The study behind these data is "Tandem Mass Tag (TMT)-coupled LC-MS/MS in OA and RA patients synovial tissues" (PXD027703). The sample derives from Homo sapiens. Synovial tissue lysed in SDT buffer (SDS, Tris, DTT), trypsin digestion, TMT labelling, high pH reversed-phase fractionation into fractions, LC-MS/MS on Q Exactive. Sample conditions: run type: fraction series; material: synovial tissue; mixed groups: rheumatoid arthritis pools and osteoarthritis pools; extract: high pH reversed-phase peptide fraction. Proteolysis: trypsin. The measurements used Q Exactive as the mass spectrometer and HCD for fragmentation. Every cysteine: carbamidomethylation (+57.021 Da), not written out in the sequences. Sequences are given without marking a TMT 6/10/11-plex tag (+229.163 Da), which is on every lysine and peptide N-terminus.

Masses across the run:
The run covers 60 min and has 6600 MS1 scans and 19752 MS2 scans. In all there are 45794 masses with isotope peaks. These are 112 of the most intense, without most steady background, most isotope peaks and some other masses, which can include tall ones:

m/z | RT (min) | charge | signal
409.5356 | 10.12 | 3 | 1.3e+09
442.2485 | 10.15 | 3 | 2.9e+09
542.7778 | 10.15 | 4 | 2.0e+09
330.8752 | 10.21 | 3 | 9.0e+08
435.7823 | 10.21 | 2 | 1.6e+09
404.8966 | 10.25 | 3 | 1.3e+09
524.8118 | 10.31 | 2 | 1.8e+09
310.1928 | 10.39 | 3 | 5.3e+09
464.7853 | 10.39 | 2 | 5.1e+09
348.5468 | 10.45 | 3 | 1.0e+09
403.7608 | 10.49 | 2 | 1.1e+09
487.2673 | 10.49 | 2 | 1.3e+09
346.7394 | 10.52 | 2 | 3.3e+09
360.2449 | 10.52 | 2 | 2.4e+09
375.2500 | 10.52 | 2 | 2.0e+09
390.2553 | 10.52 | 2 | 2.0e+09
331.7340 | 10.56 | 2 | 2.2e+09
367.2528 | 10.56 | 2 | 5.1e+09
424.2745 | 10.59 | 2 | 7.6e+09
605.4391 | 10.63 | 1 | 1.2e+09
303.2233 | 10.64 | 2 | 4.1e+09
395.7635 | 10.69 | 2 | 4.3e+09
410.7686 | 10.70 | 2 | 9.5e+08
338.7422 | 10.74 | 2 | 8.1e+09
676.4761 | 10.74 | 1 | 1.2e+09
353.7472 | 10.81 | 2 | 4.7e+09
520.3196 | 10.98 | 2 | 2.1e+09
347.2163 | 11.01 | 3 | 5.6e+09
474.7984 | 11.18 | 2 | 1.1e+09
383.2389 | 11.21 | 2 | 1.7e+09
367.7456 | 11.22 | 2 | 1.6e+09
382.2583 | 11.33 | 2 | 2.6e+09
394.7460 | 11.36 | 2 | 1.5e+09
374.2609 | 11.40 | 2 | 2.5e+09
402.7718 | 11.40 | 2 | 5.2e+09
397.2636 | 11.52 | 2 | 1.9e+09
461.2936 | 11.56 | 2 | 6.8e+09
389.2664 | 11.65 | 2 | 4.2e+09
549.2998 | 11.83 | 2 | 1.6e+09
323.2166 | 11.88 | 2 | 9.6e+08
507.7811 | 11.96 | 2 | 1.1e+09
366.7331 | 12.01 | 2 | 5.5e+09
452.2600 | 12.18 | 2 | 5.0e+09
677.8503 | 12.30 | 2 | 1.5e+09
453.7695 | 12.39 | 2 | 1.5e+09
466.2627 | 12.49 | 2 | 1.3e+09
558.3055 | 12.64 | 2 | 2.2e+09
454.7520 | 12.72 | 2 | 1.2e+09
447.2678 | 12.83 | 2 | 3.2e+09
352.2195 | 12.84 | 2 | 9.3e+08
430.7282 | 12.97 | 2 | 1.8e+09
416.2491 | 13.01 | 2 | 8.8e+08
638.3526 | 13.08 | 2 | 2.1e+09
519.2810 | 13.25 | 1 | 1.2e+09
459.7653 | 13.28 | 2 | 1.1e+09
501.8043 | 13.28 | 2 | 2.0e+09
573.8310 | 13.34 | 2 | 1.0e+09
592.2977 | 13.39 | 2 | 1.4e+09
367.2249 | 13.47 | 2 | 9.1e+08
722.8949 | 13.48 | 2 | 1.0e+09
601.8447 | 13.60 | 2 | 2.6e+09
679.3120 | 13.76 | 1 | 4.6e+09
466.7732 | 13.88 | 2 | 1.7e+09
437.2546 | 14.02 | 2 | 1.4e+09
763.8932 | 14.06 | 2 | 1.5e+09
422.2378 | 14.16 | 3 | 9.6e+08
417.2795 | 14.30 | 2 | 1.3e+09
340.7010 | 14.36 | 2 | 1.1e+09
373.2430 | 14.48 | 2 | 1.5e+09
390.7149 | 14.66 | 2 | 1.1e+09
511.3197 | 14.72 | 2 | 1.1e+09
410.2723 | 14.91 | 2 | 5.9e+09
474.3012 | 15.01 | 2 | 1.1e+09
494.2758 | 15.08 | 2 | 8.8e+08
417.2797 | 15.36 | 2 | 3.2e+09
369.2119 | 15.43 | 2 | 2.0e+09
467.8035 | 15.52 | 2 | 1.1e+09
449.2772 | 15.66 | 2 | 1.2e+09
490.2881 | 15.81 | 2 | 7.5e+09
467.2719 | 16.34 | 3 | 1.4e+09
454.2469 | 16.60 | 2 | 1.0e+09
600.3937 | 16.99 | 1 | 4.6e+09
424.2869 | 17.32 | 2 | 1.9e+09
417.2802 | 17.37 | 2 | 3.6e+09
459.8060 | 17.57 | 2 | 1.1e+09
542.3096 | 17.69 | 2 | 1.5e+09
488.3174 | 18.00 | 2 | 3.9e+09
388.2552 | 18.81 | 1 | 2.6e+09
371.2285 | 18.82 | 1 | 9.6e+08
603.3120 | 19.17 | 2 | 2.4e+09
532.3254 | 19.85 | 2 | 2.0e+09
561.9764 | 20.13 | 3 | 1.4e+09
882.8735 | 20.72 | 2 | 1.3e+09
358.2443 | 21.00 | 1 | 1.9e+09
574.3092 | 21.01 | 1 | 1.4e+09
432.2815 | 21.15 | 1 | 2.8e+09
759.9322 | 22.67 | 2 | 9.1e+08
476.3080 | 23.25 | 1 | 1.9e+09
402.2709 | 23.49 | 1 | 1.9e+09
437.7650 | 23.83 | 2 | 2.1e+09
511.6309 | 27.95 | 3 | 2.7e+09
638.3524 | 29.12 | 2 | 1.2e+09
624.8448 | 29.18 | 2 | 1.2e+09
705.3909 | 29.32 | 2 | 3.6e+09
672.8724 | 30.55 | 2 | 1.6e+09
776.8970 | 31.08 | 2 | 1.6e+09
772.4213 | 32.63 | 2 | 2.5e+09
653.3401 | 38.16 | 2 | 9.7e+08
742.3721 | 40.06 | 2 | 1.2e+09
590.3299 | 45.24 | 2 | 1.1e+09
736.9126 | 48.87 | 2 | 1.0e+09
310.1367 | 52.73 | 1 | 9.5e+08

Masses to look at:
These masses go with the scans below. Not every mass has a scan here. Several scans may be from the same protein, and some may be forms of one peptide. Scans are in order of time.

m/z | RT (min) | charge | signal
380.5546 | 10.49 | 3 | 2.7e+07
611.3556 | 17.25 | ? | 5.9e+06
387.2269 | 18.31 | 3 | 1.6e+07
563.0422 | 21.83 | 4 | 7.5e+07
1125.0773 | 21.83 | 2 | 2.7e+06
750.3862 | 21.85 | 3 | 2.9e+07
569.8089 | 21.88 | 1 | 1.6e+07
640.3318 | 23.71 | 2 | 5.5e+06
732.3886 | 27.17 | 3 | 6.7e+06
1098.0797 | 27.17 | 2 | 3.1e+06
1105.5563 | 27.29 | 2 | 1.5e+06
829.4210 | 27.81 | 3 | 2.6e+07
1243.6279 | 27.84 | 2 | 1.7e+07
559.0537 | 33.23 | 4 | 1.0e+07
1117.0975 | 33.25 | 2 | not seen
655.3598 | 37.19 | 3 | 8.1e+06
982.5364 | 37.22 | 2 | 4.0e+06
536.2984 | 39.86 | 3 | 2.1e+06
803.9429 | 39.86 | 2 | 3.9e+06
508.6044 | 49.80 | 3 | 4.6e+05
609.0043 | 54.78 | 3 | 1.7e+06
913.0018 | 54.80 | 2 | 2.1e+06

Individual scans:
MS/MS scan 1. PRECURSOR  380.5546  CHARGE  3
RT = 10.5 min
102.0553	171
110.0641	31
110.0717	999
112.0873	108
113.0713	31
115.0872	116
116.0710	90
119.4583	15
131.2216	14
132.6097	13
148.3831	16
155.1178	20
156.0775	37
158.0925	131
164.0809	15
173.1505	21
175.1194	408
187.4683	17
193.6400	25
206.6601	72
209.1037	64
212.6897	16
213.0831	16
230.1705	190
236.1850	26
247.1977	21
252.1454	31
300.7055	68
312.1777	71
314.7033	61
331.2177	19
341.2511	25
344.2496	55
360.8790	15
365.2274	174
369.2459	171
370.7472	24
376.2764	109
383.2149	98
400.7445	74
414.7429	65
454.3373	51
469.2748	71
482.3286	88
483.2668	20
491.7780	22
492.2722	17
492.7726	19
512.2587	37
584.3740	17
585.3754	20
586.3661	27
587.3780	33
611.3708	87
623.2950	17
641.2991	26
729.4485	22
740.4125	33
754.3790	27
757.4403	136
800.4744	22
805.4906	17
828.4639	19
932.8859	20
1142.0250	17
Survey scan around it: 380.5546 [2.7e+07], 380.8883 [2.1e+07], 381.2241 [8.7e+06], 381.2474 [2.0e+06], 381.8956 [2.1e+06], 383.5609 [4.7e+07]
Possible identities:
#1 RLEEAHR [very high]
Matched peaks:
y1: 175.1194
y2: 312.1777
y3: 383.2149
y4: 512.2587
y5: 641.2991
y6: 754.3790
b1 2+: 193.6400
b3 2+: 314.7033
b4: 757.4403
b5 2+: 414.7429
b6 2+: 483.2668
y1-NH3: 158.0925
y5-H2O: 623.2950
b2-NH3: 482.3286
b3-NH3: 611.3708
b4-NH3: 740.4125
a4: 729.4485
int AH: 209.1037
immonium E: 102.0553
immonium H: 110.0717
immonium R-NH3: 112.0873
intact tag: 230.1705

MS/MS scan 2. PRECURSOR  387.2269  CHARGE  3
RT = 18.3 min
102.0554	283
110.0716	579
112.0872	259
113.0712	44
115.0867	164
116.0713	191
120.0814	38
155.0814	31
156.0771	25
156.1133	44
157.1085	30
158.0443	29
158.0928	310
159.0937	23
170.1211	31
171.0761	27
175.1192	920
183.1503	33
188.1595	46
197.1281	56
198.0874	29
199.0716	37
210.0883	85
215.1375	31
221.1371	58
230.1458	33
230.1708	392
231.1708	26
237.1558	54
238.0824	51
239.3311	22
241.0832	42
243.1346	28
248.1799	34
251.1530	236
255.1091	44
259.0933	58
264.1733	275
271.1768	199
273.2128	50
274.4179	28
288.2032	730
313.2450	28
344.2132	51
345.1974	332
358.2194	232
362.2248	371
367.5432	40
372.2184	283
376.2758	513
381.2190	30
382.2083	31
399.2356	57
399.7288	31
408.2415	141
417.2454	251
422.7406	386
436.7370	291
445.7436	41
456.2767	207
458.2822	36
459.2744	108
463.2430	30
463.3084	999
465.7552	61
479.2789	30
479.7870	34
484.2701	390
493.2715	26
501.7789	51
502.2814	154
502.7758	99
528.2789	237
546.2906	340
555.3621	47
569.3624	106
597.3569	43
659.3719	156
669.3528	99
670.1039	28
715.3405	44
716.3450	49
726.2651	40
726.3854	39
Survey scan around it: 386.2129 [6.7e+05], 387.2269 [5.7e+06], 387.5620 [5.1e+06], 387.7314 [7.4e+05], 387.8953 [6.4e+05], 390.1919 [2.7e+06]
Possible identities:
#1 DRIEEIR [moderate]
#2 DRLEELR [very low]
Mass alone cannot separate the I and L versions.
Matched peaks, taking the likeliest candidate:
y1: 175.1192
y2: 288.2032
y3: 417.2454
y4: 546.2906
y5: 659.3719
y6 2+: 408.2415
b1: 345.1974
b2 2+: 251.1530
b4 2+: 372.2184
b5 2+: 436.7370
y1-H2O: 157.1085
y1-NH3: 158.0928
y2-NH3: 271.1768
y3-H2O: 399.2356
y4-H2O: 528.2789
y6-NH3 2+: 399.7288
b2-NH3: 484.2701
b3-NH3: 597.3569
precursor-H2O 3+: 381.2190
int IE-CO: 215.1375
int EE-H2O: 241.0832
int IE: 243.1346
int EE: 259.0933
immonium E: 102.0554
immonium R-NH3: 112.0872
intact tag: 230.1708

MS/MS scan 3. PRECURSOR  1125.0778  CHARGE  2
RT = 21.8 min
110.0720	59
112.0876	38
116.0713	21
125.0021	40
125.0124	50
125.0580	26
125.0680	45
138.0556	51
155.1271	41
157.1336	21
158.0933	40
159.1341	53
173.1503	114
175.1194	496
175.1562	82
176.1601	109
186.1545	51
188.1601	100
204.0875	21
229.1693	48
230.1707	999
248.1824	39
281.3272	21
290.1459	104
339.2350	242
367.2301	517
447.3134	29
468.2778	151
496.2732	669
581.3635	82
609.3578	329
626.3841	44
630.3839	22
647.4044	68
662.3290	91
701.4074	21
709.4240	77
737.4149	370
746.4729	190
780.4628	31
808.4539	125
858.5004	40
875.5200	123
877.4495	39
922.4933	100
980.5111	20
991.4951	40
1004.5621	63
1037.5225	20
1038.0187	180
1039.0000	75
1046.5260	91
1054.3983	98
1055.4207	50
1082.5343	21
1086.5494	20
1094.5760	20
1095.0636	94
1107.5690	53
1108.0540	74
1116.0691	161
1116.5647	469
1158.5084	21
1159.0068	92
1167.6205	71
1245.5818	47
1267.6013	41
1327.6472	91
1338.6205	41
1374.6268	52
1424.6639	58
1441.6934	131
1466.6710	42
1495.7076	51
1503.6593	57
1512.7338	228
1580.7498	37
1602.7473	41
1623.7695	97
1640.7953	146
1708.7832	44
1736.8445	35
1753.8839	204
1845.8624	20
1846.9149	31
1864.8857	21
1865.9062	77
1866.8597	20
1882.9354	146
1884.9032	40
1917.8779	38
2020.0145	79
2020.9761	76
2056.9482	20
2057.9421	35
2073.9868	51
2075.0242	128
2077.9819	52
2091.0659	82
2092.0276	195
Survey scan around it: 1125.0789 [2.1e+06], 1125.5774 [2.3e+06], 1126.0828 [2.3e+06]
Possible identities:
#1 HELQANCYEEVKDR [very high]
Matched peaks:
y1: 175.1194
y2: 290.1459
y3: 647.4044
y4: 746.4729
y5: 875.5200
y6: 1004.5621
y7: 1167.6205
y8: 1327.6472
y9: 1441.6934
y10: 1512.7338
y11: 1640.7953
y12: 1753.8839
y12 2+: 877.4495
y13: 1882.9354
b1: 367.2301
b2: 496.2732
b3: 609.3578
b4: 737.4149
b5: 808.4539
b6: 922.4933
b7: 1082.5343
b8: 1245.5818
b9: 1374.6268
b10: 1503.6593
b11: 1602.7473
b12 2+: 980.5111
b13: 2075.0242
b13 2+: 1038.0187
y1-NH3: 158.0933
y3-NH3: 630.3839
y5-NH3: 858.5004
y9-NH3: 1424.6639
y10-NH3: 1495.7076
y11-NH3: 1623.7695
y12-NH3: 1736.8445
y13-H2O: 1864.8857
y13-NH3: 1865.9062
a1: 339.2350
a2: 468.2778
a3: 581.3635
a4: 709.4240
a5: 780.4628
precursor-H2O 2+: 1116.0691
precursor-NH3 2+: 1116.5647
int EVKD: 701.4074
immonium H: 110.0720
immonium R-NH3: 112.0876
intact tag: 230.1707

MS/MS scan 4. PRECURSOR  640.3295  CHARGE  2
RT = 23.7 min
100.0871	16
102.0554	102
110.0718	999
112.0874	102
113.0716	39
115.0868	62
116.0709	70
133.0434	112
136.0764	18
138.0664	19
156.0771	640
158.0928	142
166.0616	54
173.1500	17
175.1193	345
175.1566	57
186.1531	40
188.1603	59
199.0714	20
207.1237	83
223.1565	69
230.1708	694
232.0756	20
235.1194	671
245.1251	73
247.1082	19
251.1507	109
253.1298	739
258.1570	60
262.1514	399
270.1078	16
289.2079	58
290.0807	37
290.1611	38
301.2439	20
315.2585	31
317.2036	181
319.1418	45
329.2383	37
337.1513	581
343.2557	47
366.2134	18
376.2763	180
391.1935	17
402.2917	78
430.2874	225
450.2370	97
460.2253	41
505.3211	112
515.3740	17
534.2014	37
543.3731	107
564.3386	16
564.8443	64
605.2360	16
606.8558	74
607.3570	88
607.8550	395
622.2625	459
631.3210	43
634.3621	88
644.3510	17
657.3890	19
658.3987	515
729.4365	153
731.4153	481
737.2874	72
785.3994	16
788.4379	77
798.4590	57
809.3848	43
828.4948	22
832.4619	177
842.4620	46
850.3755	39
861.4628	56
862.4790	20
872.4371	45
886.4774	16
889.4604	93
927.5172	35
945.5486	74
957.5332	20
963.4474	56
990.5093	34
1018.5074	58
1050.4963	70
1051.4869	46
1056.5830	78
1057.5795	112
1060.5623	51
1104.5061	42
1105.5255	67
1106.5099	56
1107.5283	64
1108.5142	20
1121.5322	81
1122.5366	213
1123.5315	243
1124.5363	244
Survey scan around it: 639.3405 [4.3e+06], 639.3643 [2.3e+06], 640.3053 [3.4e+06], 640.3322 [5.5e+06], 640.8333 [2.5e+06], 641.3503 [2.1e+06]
Possible identities:
#1 SLLDACESR [very high]
Matched peaks:
y1: 175.1193
y2: 262.1514
y3: 391.1935
y5: 622.2625
y6: 737.2874
y7: 850.3755
y8: 963.4474
b1: 317.2036
b2: 430.2874
b3: 543.3731
b4: 658.3987
b5: 729.4365
b6: 889.4604
b7: 1018.5074
y1-NH3: 158.0928
y2-NH3: 245.1251
y4-NH3: 534.2014
y5-NH3: 605.2360
a1: 289.2079
a2: 402.2917
a3: 515.3740
a7: 990.5093
precursor-H2O 2+: 631.3210
immonium E: 102.0554
immonium R-NH3: 112.0874
immonium C(cam): 133.0434
intact tag: 230.1708

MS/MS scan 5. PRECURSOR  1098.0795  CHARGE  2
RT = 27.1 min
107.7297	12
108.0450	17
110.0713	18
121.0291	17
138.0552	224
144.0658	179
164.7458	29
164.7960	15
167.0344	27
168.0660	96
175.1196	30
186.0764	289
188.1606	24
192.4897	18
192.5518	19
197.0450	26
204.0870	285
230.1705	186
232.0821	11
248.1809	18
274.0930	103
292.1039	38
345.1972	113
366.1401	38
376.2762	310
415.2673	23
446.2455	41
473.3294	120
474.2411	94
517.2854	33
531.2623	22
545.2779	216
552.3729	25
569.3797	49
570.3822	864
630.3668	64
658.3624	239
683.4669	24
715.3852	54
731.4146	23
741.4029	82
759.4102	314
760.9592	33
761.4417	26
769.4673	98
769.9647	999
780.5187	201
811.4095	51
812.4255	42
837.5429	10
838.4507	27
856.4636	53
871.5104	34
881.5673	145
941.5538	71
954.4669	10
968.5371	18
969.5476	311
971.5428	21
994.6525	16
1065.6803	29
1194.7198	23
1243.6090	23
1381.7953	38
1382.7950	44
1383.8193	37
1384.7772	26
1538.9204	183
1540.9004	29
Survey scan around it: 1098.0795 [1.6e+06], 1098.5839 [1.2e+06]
Possible identities:
#1 DEAIT[Glycan:O-HexNAc1Hex1NeuAc1]PLPPK [high]
Matched peaks:
y1: 376.2762
y2: 473.3294
y3: 570.3822
y4: 683.4669
y5: 780.5187
y6: 881.5673
y7: 994.6525
y8: 1065.6803
b1: 345.1972
b2: 474.2411
b3: 545.2779
b4: 658.3624
b5: 759.4102
b6: 856.4636
b7: 969.5476
y3-H2O: 552.3729
b5-H2O: 741.4029
b6-H2O: 838.4507
a2: 446.2455
a3: 517.2854
a4: 630.3668
a5: 731.4146
a7: 941.5538
HexNAc fragment: 138.0552
HexNAc fragment: 144.0658
HexNAc-2H2O: 168.0660
HexNAc-H2O: 186.0764
HexNAc: 204.0870
NeuAc-H2O: 274.0930
NeuAc: 292.1039
HexHexNAc: 366.1401
Y0 2+: 769.9647
Y1 2+: 871.5104
Y0: 1538.9204
intact tag: 230.1705

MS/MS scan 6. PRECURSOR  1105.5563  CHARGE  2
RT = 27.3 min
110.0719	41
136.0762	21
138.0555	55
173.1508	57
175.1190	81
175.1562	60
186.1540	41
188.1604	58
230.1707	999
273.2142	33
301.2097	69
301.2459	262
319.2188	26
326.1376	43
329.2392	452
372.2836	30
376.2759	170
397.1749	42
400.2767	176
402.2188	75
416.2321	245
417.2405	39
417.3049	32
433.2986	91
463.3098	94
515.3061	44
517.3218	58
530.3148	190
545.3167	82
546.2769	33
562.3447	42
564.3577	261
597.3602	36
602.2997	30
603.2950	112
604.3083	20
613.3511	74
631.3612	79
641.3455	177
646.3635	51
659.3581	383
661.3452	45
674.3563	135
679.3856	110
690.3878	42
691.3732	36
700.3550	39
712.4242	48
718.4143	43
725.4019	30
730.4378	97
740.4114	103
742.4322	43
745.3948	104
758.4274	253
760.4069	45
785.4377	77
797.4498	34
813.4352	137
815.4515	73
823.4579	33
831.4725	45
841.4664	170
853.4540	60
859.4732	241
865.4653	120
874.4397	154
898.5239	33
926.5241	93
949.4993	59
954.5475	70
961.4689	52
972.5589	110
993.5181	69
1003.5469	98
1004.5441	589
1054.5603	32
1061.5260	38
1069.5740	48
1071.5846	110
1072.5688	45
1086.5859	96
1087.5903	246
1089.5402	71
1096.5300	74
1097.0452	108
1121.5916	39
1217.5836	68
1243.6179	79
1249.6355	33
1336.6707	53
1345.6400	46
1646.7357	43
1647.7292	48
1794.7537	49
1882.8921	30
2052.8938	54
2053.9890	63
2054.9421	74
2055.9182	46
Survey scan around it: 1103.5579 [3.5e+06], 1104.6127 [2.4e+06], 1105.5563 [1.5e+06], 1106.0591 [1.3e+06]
Possible identities:
#1 VSEEAESQQQWDTSK [very high]
Matched peaks:
y1: 376.2759
y2: 463.3098
y3: 564.3577
y4: 679.3856
y5: 865.4653
y6: 993.5181
y7: 1121.5916
y8: 1249.6355
y9: 1336.6707
b1: 329.2392
b3: 545.3167
b4: 674.3563
b5: 745.3948
b6: 874.4397
b7: 961.4689
b8: 1089.5402
b9: 1217.5836
b10: 1345.6400
b12: 1646.7357
a1: 301.2459
a3: 517.3218
a4: 646.3635
a8: 1061.5260
precursor-NH3 2+: 1097.0452
intact tag: 230.1707
b12 iso1: 1647.7292

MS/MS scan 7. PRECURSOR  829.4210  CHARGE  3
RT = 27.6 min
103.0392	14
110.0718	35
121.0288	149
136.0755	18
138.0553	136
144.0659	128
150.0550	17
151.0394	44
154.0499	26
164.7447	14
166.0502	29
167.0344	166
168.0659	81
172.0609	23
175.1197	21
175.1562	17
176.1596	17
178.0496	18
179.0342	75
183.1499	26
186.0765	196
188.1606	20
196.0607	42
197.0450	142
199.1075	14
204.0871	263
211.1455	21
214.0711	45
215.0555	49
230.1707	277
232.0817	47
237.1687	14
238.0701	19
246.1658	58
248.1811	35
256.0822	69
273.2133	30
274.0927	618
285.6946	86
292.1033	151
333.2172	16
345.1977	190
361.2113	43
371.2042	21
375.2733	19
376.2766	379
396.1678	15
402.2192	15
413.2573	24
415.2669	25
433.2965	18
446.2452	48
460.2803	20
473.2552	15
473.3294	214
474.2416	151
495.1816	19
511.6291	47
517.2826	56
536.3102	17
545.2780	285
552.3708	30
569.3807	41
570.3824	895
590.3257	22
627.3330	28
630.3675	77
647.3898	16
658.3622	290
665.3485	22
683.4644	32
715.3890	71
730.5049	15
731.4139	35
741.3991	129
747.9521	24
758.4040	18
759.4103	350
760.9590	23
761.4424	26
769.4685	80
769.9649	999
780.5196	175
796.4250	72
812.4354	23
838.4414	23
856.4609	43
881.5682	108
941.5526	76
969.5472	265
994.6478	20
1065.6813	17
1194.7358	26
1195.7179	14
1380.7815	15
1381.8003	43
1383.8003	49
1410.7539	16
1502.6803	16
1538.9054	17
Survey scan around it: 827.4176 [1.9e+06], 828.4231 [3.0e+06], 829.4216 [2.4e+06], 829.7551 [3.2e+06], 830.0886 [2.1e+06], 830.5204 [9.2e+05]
Possible identities:
#1 DEAIT[Glycan:O-HexNAc1Hex1NeuAc2]PLPPK [high]
Matched peaks:
y1: 376.2766
y2: 473.3294
y2 2+: 237.1687
y3: 570.3824
y3 2+: 285.6946
y4: 683.4644
y5: 780.5196
y6: 881.5682
y7: 994.6478
y8: 1065.6813
y9: 1194.7358
b1: 345.1977
b2: 474.2416
b3: 545.2780
b4: 658.3622
b5: 759.4103
b6: 856.4609
b7: 969.5472
y3-H2O: 552.3708
b5-H2O: 741.3991
a2: 446.2452
a3: 517.2826
a4: 630.3675
a5: 731.4139
a7: 941.5526
HexNAc fragment: 138.0553
HexNAc fragment: 144.0659
HexNAc-2H2O: 168.0659
HexNAc-H2O: 186.0765
HexNAc: 204.0871
NeuAc-H2O: 274.0927
NeuAc: 292.1033
Y0 2+: 769.9649
int PL-CO: 183.1499
int TP: 199.1075
int PL: 211.1455
intact tag: 230.1707

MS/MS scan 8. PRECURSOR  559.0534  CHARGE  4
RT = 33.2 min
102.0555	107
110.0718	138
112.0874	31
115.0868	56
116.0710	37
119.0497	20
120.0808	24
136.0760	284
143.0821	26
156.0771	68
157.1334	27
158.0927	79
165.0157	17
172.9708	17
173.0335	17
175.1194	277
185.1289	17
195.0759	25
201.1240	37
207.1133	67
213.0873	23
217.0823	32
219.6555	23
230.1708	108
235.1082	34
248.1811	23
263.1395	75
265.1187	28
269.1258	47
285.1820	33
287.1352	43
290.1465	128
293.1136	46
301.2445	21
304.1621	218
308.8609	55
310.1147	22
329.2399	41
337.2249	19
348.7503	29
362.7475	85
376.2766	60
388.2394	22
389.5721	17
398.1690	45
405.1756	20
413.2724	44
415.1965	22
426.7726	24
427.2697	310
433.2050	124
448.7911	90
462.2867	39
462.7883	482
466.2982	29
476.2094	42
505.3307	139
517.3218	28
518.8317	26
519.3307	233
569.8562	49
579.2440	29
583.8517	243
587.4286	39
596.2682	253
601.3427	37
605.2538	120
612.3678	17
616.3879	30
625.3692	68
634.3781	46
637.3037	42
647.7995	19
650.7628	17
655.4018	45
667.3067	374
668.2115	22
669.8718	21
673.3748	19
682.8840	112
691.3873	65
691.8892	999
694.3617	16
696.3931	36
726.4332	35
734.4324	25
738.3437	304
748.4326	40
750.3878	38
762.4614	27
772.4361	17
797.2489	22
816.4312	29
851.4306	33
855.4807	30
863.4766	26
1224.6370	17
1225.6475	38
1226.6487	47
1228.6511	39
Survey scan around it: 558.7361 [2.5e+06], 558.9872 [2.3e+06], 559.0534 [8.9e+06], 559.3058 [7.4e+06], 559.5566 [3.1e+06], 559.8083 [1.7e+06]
Possible identities:
#1 KHEAIETDIAAYEER [very high]
Matched peaks:
y1: 175.1194
y2: 304.1621
y3: 433.2050
y4: 596.2682
y5: 667.3067
y6: 738.3437
y7: 851.4306
b1: 587.4286
b2 2+: 362.7475
b3 2+: 427.2697
b3 3+: 285.1820
b4 2+: 462.7883
b4 3+: 308.8609
b5 2+: 519.3307
b6 2+: 583.8517
b6 3+: 389.5721
b7 2+: 634.3781
b8 2+: 691.8892
b9 2+: 748.4326
y1-NH3: 158.0927
y2-NH3: 287.1352
y3-H2O: 415.1965
y4-NH3: 579.2440
b7-H2O 2+: 625.3692
b8-H2O 2+: 682.8840
int AA-CO: 115.0868
int AA: 143.0821
int AI-CO: 157.1334
int AI: 185.1289
int AY-CO: 207.1133
int TD: 217.0823
int AY: 235.1082
int YE-CO: 265.1187
int YE: 293.1136
immonium E: 102.0555
immonium H: 110.0718
immonium R-NH3: 112.0874
immonium Y: 136.0760
intact tag: 230.1708

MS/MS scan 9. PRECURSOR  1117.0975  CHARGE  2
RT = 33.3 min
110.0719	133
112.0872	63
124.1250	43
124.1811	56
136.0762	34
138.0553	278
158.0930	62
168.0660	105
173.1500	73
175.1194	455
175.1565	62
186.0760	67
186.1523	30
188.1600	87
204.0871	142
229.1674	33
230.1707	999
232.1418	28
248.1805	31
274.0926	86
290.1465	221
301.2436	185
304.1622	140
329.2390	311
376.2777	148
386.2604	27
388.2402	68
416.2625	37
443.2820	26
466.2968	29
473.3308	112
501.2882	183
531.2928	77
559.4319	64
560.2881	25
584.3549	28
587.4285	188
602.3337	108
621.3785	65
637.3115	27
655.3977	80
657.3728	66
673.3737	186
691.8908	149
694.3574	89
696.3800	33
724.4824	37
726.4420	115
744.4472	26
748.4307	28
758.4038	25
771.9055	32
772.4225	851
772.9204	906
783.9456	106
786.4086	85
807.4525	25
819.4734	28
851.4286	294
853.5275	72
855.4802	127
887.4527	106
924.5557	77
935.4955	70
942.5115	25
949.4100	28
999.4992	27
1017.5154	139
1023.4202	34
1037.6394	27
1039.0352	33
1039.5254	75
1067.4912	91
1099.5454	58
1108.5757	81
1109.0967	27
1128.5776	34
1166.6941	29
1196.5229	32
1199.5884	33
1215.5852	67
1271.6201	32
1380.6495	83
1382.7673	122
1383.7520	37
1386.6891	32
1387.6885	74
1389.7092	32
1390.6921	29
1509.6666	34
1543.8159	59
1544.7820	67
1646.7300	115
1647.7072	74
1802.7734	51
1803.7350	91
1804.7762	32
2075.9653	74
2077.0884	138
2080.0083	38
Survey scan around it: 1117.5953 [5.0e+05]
The same neutral mass as scan 8, in a different charge state and at about the same time. Shared peaks include scan 8's b1, b8 2+, b9 2+, y1, y2 and y7.
Possible identities:
#1 KHEAIETDIAAYEER [very high]
Matched peaks:
y1: 175.1194
y2: 304.1622
y7: 851.4286
y9: 1067.4912
y10: 1196.5229
y12: 1380.6495
b1: 587.4285
b2: 724.4824
b3: 853.5275
b4: 924.5557
b5: 1037.6394
b6: 1166.6941
b8: 1382.7673
b8 2+: 691.8908
b9 2+: 748.4307
b10 2+: 783.9456
b11 2+: 819.4734
y1-NH3: 158.0930
y8-NH3: 949.4100
a1: 559.4319
precursor-NH3 2+: 1108.5757
immonium H: 110.0719
immonium R-NH3: 112.0872
immonium Y: 136.0762
intact tag: 230.1707

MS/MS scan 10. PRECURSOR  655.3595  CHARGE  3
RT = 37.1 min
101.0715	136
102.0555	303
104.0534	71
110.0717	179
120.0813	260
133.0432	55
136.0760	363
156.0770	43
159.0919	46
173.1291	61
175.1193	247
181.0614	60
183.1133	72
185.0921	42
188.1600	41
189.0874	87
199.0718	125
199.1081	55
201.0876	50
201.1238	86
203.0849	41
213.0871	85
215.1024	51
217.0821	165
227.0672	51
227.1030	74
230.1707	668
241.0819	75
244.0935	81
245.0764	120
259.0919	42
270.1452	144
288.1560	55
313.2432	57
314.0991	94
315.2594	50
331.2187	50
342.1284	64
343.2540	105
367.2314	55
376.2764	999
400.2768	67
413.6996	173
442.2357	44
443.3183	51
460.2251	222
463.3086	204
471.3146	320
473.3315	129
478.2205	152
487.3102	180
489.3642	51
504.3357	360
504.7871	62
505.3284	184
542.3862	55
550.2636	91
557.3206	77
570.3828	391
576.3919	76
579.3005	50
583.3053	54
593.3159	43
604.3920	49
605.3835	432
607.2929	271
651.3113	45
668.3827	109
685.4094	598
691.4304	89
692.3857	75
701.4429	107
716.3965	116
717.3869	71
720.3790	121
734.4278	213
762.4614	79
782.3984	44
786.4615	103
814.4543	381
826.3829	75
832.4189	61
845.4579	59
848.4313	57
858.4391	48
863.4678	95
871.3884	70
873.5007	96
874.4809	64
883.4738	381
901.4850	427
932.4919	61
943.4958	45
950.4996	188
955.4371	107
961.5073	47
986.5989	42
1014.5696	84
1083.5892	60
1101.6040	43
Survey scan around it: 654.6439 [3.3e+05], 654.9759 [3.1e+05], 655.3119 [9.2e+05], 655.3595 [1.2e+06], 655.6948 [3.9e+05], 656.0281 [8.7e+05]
Possible identities:
#1 LGAVDESLSEETQK [very high]
Matched peaks:
y1: 376.2764
y2: 504.3357
y3: 605.3835
y4: 734.4278
y5: 863.4678
y6: 950.4996
b1: 343.2540
b2: 400.2768
b3: 471.3146
b4: 570.3828
b5: 685.4094
b6: 814.4543
b7: 901.4850
b8: 1014.5696
b9: 1101.6040
y2-NH3: 487.3102
y5-H2O: 845.4579
y6-H2O: 932.4919
b7-H2O: 883.4738
b9-H2O: 1083.5892
a1: 315.2594
a3: 443.3183
a4: 542.3862
a6: 786.4615
int SL-CO: 173.1291
int SL-H2O: 183.1133
int ES-CO: 189.0874
int ES-H2O: 199.0718
int SL: 201.1238
int VD: 215.1024
int ES: 217.0821
int DE-H2O: 227.0672
int EE-H2O: 241.0819
int DE: 245.0764
int EE: 259.0919
int SLS-H2O: 270.1452
int SLS: 288.1560
immonium Q: 101.0715
immonium E: 102.0555
intact tag: 230.1707

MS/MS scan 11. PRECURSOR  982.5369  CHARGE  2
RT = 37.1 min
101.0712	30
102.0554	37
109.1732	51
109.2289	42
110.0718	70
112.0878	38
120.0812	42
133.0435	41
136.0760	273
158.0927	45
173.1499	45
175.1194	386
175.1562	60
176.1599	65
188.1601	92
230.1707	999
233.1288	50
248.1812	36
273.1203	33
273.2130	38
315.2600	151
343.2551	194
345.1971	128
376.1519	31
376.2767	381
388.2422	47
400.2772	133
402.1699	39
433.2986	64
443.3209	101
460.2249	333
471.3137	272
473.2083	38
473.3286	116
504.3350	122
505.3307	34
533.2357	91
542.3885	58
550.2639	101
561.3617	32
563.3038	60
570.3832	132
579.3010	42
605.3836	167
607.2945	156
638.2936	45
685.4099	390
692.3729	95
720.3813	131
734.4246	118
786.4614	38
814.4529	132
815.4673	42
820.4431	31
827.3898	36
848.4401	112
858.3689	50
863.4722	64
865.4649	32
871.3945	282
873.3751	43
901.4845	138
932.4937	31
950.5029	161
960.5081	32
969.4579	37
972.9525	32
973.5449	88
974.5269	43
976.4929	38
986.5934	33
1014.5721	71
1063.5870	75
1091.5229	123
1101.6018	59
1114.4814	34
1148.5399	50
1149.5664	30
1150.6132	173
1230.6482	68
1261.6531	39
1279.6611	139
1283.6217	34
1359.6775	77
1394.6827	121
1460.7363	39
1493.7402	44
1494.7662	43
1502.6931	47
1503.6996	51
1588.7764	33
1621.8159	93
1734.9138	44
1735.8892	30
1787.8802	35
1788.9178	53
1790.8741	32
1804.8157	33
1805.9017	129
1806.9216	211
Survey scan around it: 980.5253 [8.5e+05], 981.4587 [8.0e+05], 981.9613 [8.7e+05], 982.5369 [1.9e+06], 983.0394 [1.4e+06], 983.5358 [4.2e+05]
Same neutral mass as scan 10, at another charge and at about the same time. Shared peaks include scan 10's b8, b9, y1, y2, y3, y4, y5 and y6.
Possible identities:
#1 LGAVDESLSEETQK [very high]
Matched peaks:
y1: 376.2767
y2: 504.3350
y3: 605.3836
y4: 734.4246
y5: 863.4722
y6: 950.5029
y7: 1063.5870
y8: 1150.6132
y9: 1279.6611
y10: 1394.6827
y13: 1621.8159
b1: 343.2551
b2: 400.2772
b3: 471.3137
b4: 570.3832
b5: 685.4099
b6: 814.4529
b7: 901.4845
b8: 1014.5721
b9: 1101.6018
b10: 1230.6482
b11: 1359.6775
b12: 1460.7363
y6-H2O: 932.4937
y9-H2O: 1261.6531
a1: 315.2600
a3: 443.3209
a4: 542.3885
a6: 786.4614
immonium Q: 101.0712
immonium E: 102.0554
intact tag: 230.1707

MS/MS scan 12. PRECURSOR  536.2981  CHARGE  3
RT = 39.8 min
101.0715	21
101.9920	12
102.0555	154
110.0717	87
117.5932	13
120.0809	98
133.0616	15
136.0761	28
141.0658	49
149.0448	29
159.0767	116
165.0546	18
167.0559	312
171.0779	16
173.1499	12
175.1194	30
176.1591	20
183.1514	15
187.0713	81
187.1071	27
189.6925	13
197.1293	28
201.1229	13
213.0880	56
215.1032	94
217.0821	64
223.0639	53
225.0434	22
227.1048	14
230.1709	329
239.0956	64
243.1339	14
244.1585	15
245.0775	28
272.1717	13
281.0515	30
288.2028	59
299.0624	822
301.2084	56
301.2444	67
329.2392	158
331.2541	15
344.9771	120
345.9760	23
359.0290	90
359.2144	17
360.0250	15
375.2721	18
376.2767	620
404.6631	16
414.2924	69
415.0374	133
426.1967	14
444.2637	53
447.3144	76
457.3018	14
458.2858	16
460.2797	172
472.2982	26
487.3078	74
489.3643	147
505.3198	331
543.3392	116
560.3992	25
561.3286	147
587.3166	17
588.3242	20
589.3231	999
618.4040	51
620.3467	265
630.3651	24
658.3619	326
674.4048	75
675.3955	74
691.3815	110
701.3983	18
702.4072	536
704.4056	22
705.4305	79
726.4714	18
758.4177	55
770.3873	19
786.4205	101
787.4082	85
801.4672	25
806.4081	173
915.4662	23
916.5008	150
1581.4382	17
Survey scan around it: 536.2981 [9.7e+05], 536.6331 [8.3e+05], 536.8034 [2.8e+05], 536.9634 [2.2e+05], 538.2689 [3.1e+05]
Possible identities:
#1 VMEIVDADEK [very high]
Matched peaks:
y1: 376.2767
y2: 505.3198
y3: 620.3467
y4: 691.3815
y5: 806.4081
b1: 329.2392
b2: 460.2797
b3: 589.3231
b4: 702.4072
b6: 916.5008
y2-H2O: 487.3078
y2-H2O 2+: 244.1585
a1: 301.2444
a3: 561.3286
int DA-CO: 159.0767
int DA: 187.0713
int VD-CO: 187.1071
int VD: 215.1032
int DE-CO: 217.0821
int EI: 243.1339
int DE: 245.0775
immonium E: 102.0555
intact tag: 230.1709

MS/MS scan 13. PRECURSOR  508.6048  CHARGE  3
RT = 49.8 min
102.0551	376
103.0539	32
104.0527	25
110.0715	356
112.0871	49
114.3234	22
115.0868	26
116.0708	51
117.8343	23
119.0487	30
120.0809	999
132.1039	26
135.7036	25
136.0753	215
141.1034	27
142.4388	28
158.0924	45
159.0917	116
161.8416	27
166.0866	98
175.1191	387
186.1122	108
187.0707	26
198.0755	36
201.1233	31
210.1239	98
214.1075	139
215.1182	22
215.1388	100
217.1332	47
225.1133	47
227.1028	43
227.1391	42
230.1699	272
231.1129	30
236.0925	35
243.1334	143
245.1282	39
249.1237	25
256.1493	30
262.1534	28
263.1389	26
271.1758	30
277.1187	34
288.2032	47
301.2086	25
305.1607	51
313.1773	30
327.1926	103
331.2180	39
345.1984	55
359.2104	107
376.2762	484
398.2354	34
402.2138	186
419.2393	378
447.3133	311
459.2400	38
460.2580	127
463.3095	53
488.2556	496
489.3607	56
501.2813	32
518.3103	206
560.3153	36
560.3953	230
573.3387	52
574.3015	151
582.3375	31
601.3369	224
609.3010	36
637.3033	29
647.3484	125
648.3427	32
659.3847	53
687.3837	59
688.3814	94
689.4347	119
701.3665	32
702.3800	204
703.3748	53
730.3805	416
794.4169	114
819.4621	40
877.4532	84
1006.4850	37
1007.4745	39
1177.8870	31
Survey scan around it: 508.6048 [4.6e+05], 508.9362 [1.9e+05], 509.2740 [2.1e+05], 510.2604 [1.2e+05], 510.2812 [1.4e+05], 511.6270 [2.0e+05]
Possible identities:
#1 EELEFEVPFR [very high]
Matched peaks:
y1: 175.1191
y3: 419.2393
y3 2+: 210.1239
y4: 518.3103
y5: 647.3484
y6: 794.4169
b1: 359.2104
b2: 488.2556
b3: 601.3369
b4: 730.3805
b5: 877.4532
b6: 1006.4850
y1-NH3: 158.0924
y2-NH3: 305.1607
y3-NH3: 402.2138
y4-NH3: 501.2813
y9-H2O 2+: 574.3015
a1: 331.2180
a2: 460.2580
a3: 573.3387
int EL-CO: 215.1388
int PF-CO: 217.1332
int EL: 243.1334
int PF: 245.1282
int EF-CO: 249.1237
int EF: 277.1187
immonium E: 102.0551
immonium R-NH3: 112.0871
immonium F: 120.0809
intact tag: 230.1699

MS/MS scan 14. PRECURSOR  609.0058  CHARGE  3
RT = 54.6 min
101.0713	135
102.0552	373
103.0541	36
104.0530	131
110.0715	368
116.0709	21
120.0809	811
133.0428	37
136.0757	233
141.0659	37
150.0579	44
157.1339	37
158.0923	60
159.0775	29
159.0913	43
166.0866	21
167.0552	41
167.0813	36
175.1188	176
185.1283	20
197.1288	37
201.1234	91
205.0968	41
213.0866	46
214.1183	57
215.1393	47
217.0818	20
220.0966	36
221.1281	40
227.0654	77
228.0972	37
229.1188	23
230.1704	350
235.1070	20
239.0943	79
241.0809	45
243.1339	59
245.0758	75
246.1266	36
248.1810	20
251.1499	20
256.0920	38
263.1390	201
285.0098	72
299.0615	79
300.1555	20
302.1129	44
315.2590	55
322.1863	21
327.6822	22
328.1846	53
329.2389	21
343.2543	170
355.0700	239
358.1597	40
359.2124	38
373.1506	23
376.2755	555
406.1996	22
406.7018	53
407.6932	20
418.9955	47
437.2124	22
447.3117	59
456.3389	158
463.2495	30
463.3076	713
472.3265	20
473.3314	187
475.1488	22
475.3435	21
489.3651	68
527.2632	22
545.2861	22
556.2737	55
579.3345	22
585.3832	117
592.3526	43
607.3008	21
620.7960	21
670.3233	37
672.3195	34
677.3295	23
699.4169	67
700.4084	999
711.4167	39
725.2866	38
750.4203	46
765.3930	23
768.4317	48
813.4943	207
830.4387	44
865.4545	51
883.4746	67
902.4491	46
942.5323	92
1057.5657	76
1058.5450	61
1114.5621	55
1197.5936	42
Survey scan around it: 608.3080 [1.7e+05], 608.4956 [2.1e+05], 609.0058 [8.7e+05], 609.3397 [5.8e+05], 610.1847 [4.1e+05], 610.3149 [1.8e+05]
Possible identities:
#1 LIEDIEDGTFSK [very high]
Matched peaks:
y1: 376.2755
y2: 463.3076
y4: 711.4167
y5: 768.4317
y6: 883.4746
b1: 343.2543
b2: 456.3389
b3: 585.3832
b4: 700.4084
b5: 813.4943
b6: 942.5323
b7: 1057.5657
y6-H2O: 865.4545
a1: 315.2590
int GT-H2O: 141.0659
int GT: 159.0775
int DI-CO: 201.1234
int IE-CO: 215.1393
int ED-CO: 217.0818
int ED-H2O: 227.0654
int DI: 229.1188
int FS: 235.1070
int IE: 243.1339
int ED: 245.0758
int IED: 358.1597
immonium E: 102.0552
immonium F: 120.0809
intact tag: 230.1704

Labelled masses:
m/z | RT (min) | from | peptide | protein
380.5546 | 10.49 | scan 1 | RLEEAHR | SPTBN1
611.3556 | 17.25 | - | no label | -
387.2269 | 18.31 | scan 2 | DRIEEIR (I or L uncertain) | OGN (or a close relative)
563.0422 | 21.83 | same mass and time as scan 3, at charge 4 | HELQANCYEEVKDR | CFL1
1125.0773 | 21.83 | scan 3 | HELQANCYEEVKDR | CFL1
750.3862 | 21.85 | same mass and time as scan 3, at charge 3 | HELQANCYEEVKDR | CFL1
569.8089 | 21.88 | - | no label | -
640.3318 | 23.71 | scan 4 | SLLDACESR | SPTBN1
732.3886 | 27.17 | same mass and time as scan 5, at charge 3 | DEAIT[Glycan:O-HexNAc1Hex1NeuAc1]PLPPK | OGN
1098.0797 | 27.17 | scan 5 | DEAIT[Glycan:O-HexNAc1Hex1NeuAc1]PLPPK | OGN
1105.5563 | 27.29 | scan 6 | VSEEAESQQQWDTSK | SPTBN1
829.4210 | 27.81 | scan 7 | DEAIT[Glycan:O-HexNAc1Hex1NeuAc2]PLPPK | OGN
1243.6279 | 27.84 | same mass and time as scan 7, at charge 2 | DEAIT[Glycan:O-HexNAc1Hex1NeuAc2]PLPPK | OGN
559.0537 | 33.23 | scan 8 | KHEAIETDIAAYEER | SPTBN1
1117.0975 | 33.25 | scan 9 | KHEAIETDIAAYEER | SPTBN1
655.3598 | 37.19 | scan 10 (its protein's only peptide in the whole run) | LGAVDESLSEETQK | ERO1A (rests on one peptide)
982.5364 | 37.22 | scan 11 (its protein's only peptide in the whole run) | LGAVDESLSEETQK | ERO1A (rests on one peptide)
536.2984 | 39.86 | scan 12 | VMEIVDADEK | SUPT16H
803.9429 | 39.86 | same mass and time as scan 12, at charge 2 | VMEIVDADEK | SUPT16H
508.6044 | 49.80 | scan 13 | EELEFEVPFR | SUPT16H
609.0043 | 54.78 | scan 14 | LIEDIEDGTFSK | OGN
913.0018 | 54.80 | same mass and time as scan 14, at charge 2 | LIEDIEDGTFSK | OGN

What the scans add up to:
- Scans 1, 4, 6, 8 and 9: 4 peptides of Spectrin beta chain, non-erythrocytic 1 (SPTBN1, Q01082). These scans cover residues 463-477, 1587-1593, 1895-1903 and 2109-2123 of its 2364 residues.
- Scans 2, 5, 7 and 14: 3 peptides of Mimecan (OGN, P20774). These scans cover residues 76-85, 154-165 and 265-271 of its 298 residues. 1 of the peptides could also come from a close relative.
- Scans 12 and 13: 2 peptides of FACT complex subunit SPT16 (SUPT16H, Q9Y5B9). These scans cover residues 202-211 and 793-802 of its 1047 residues.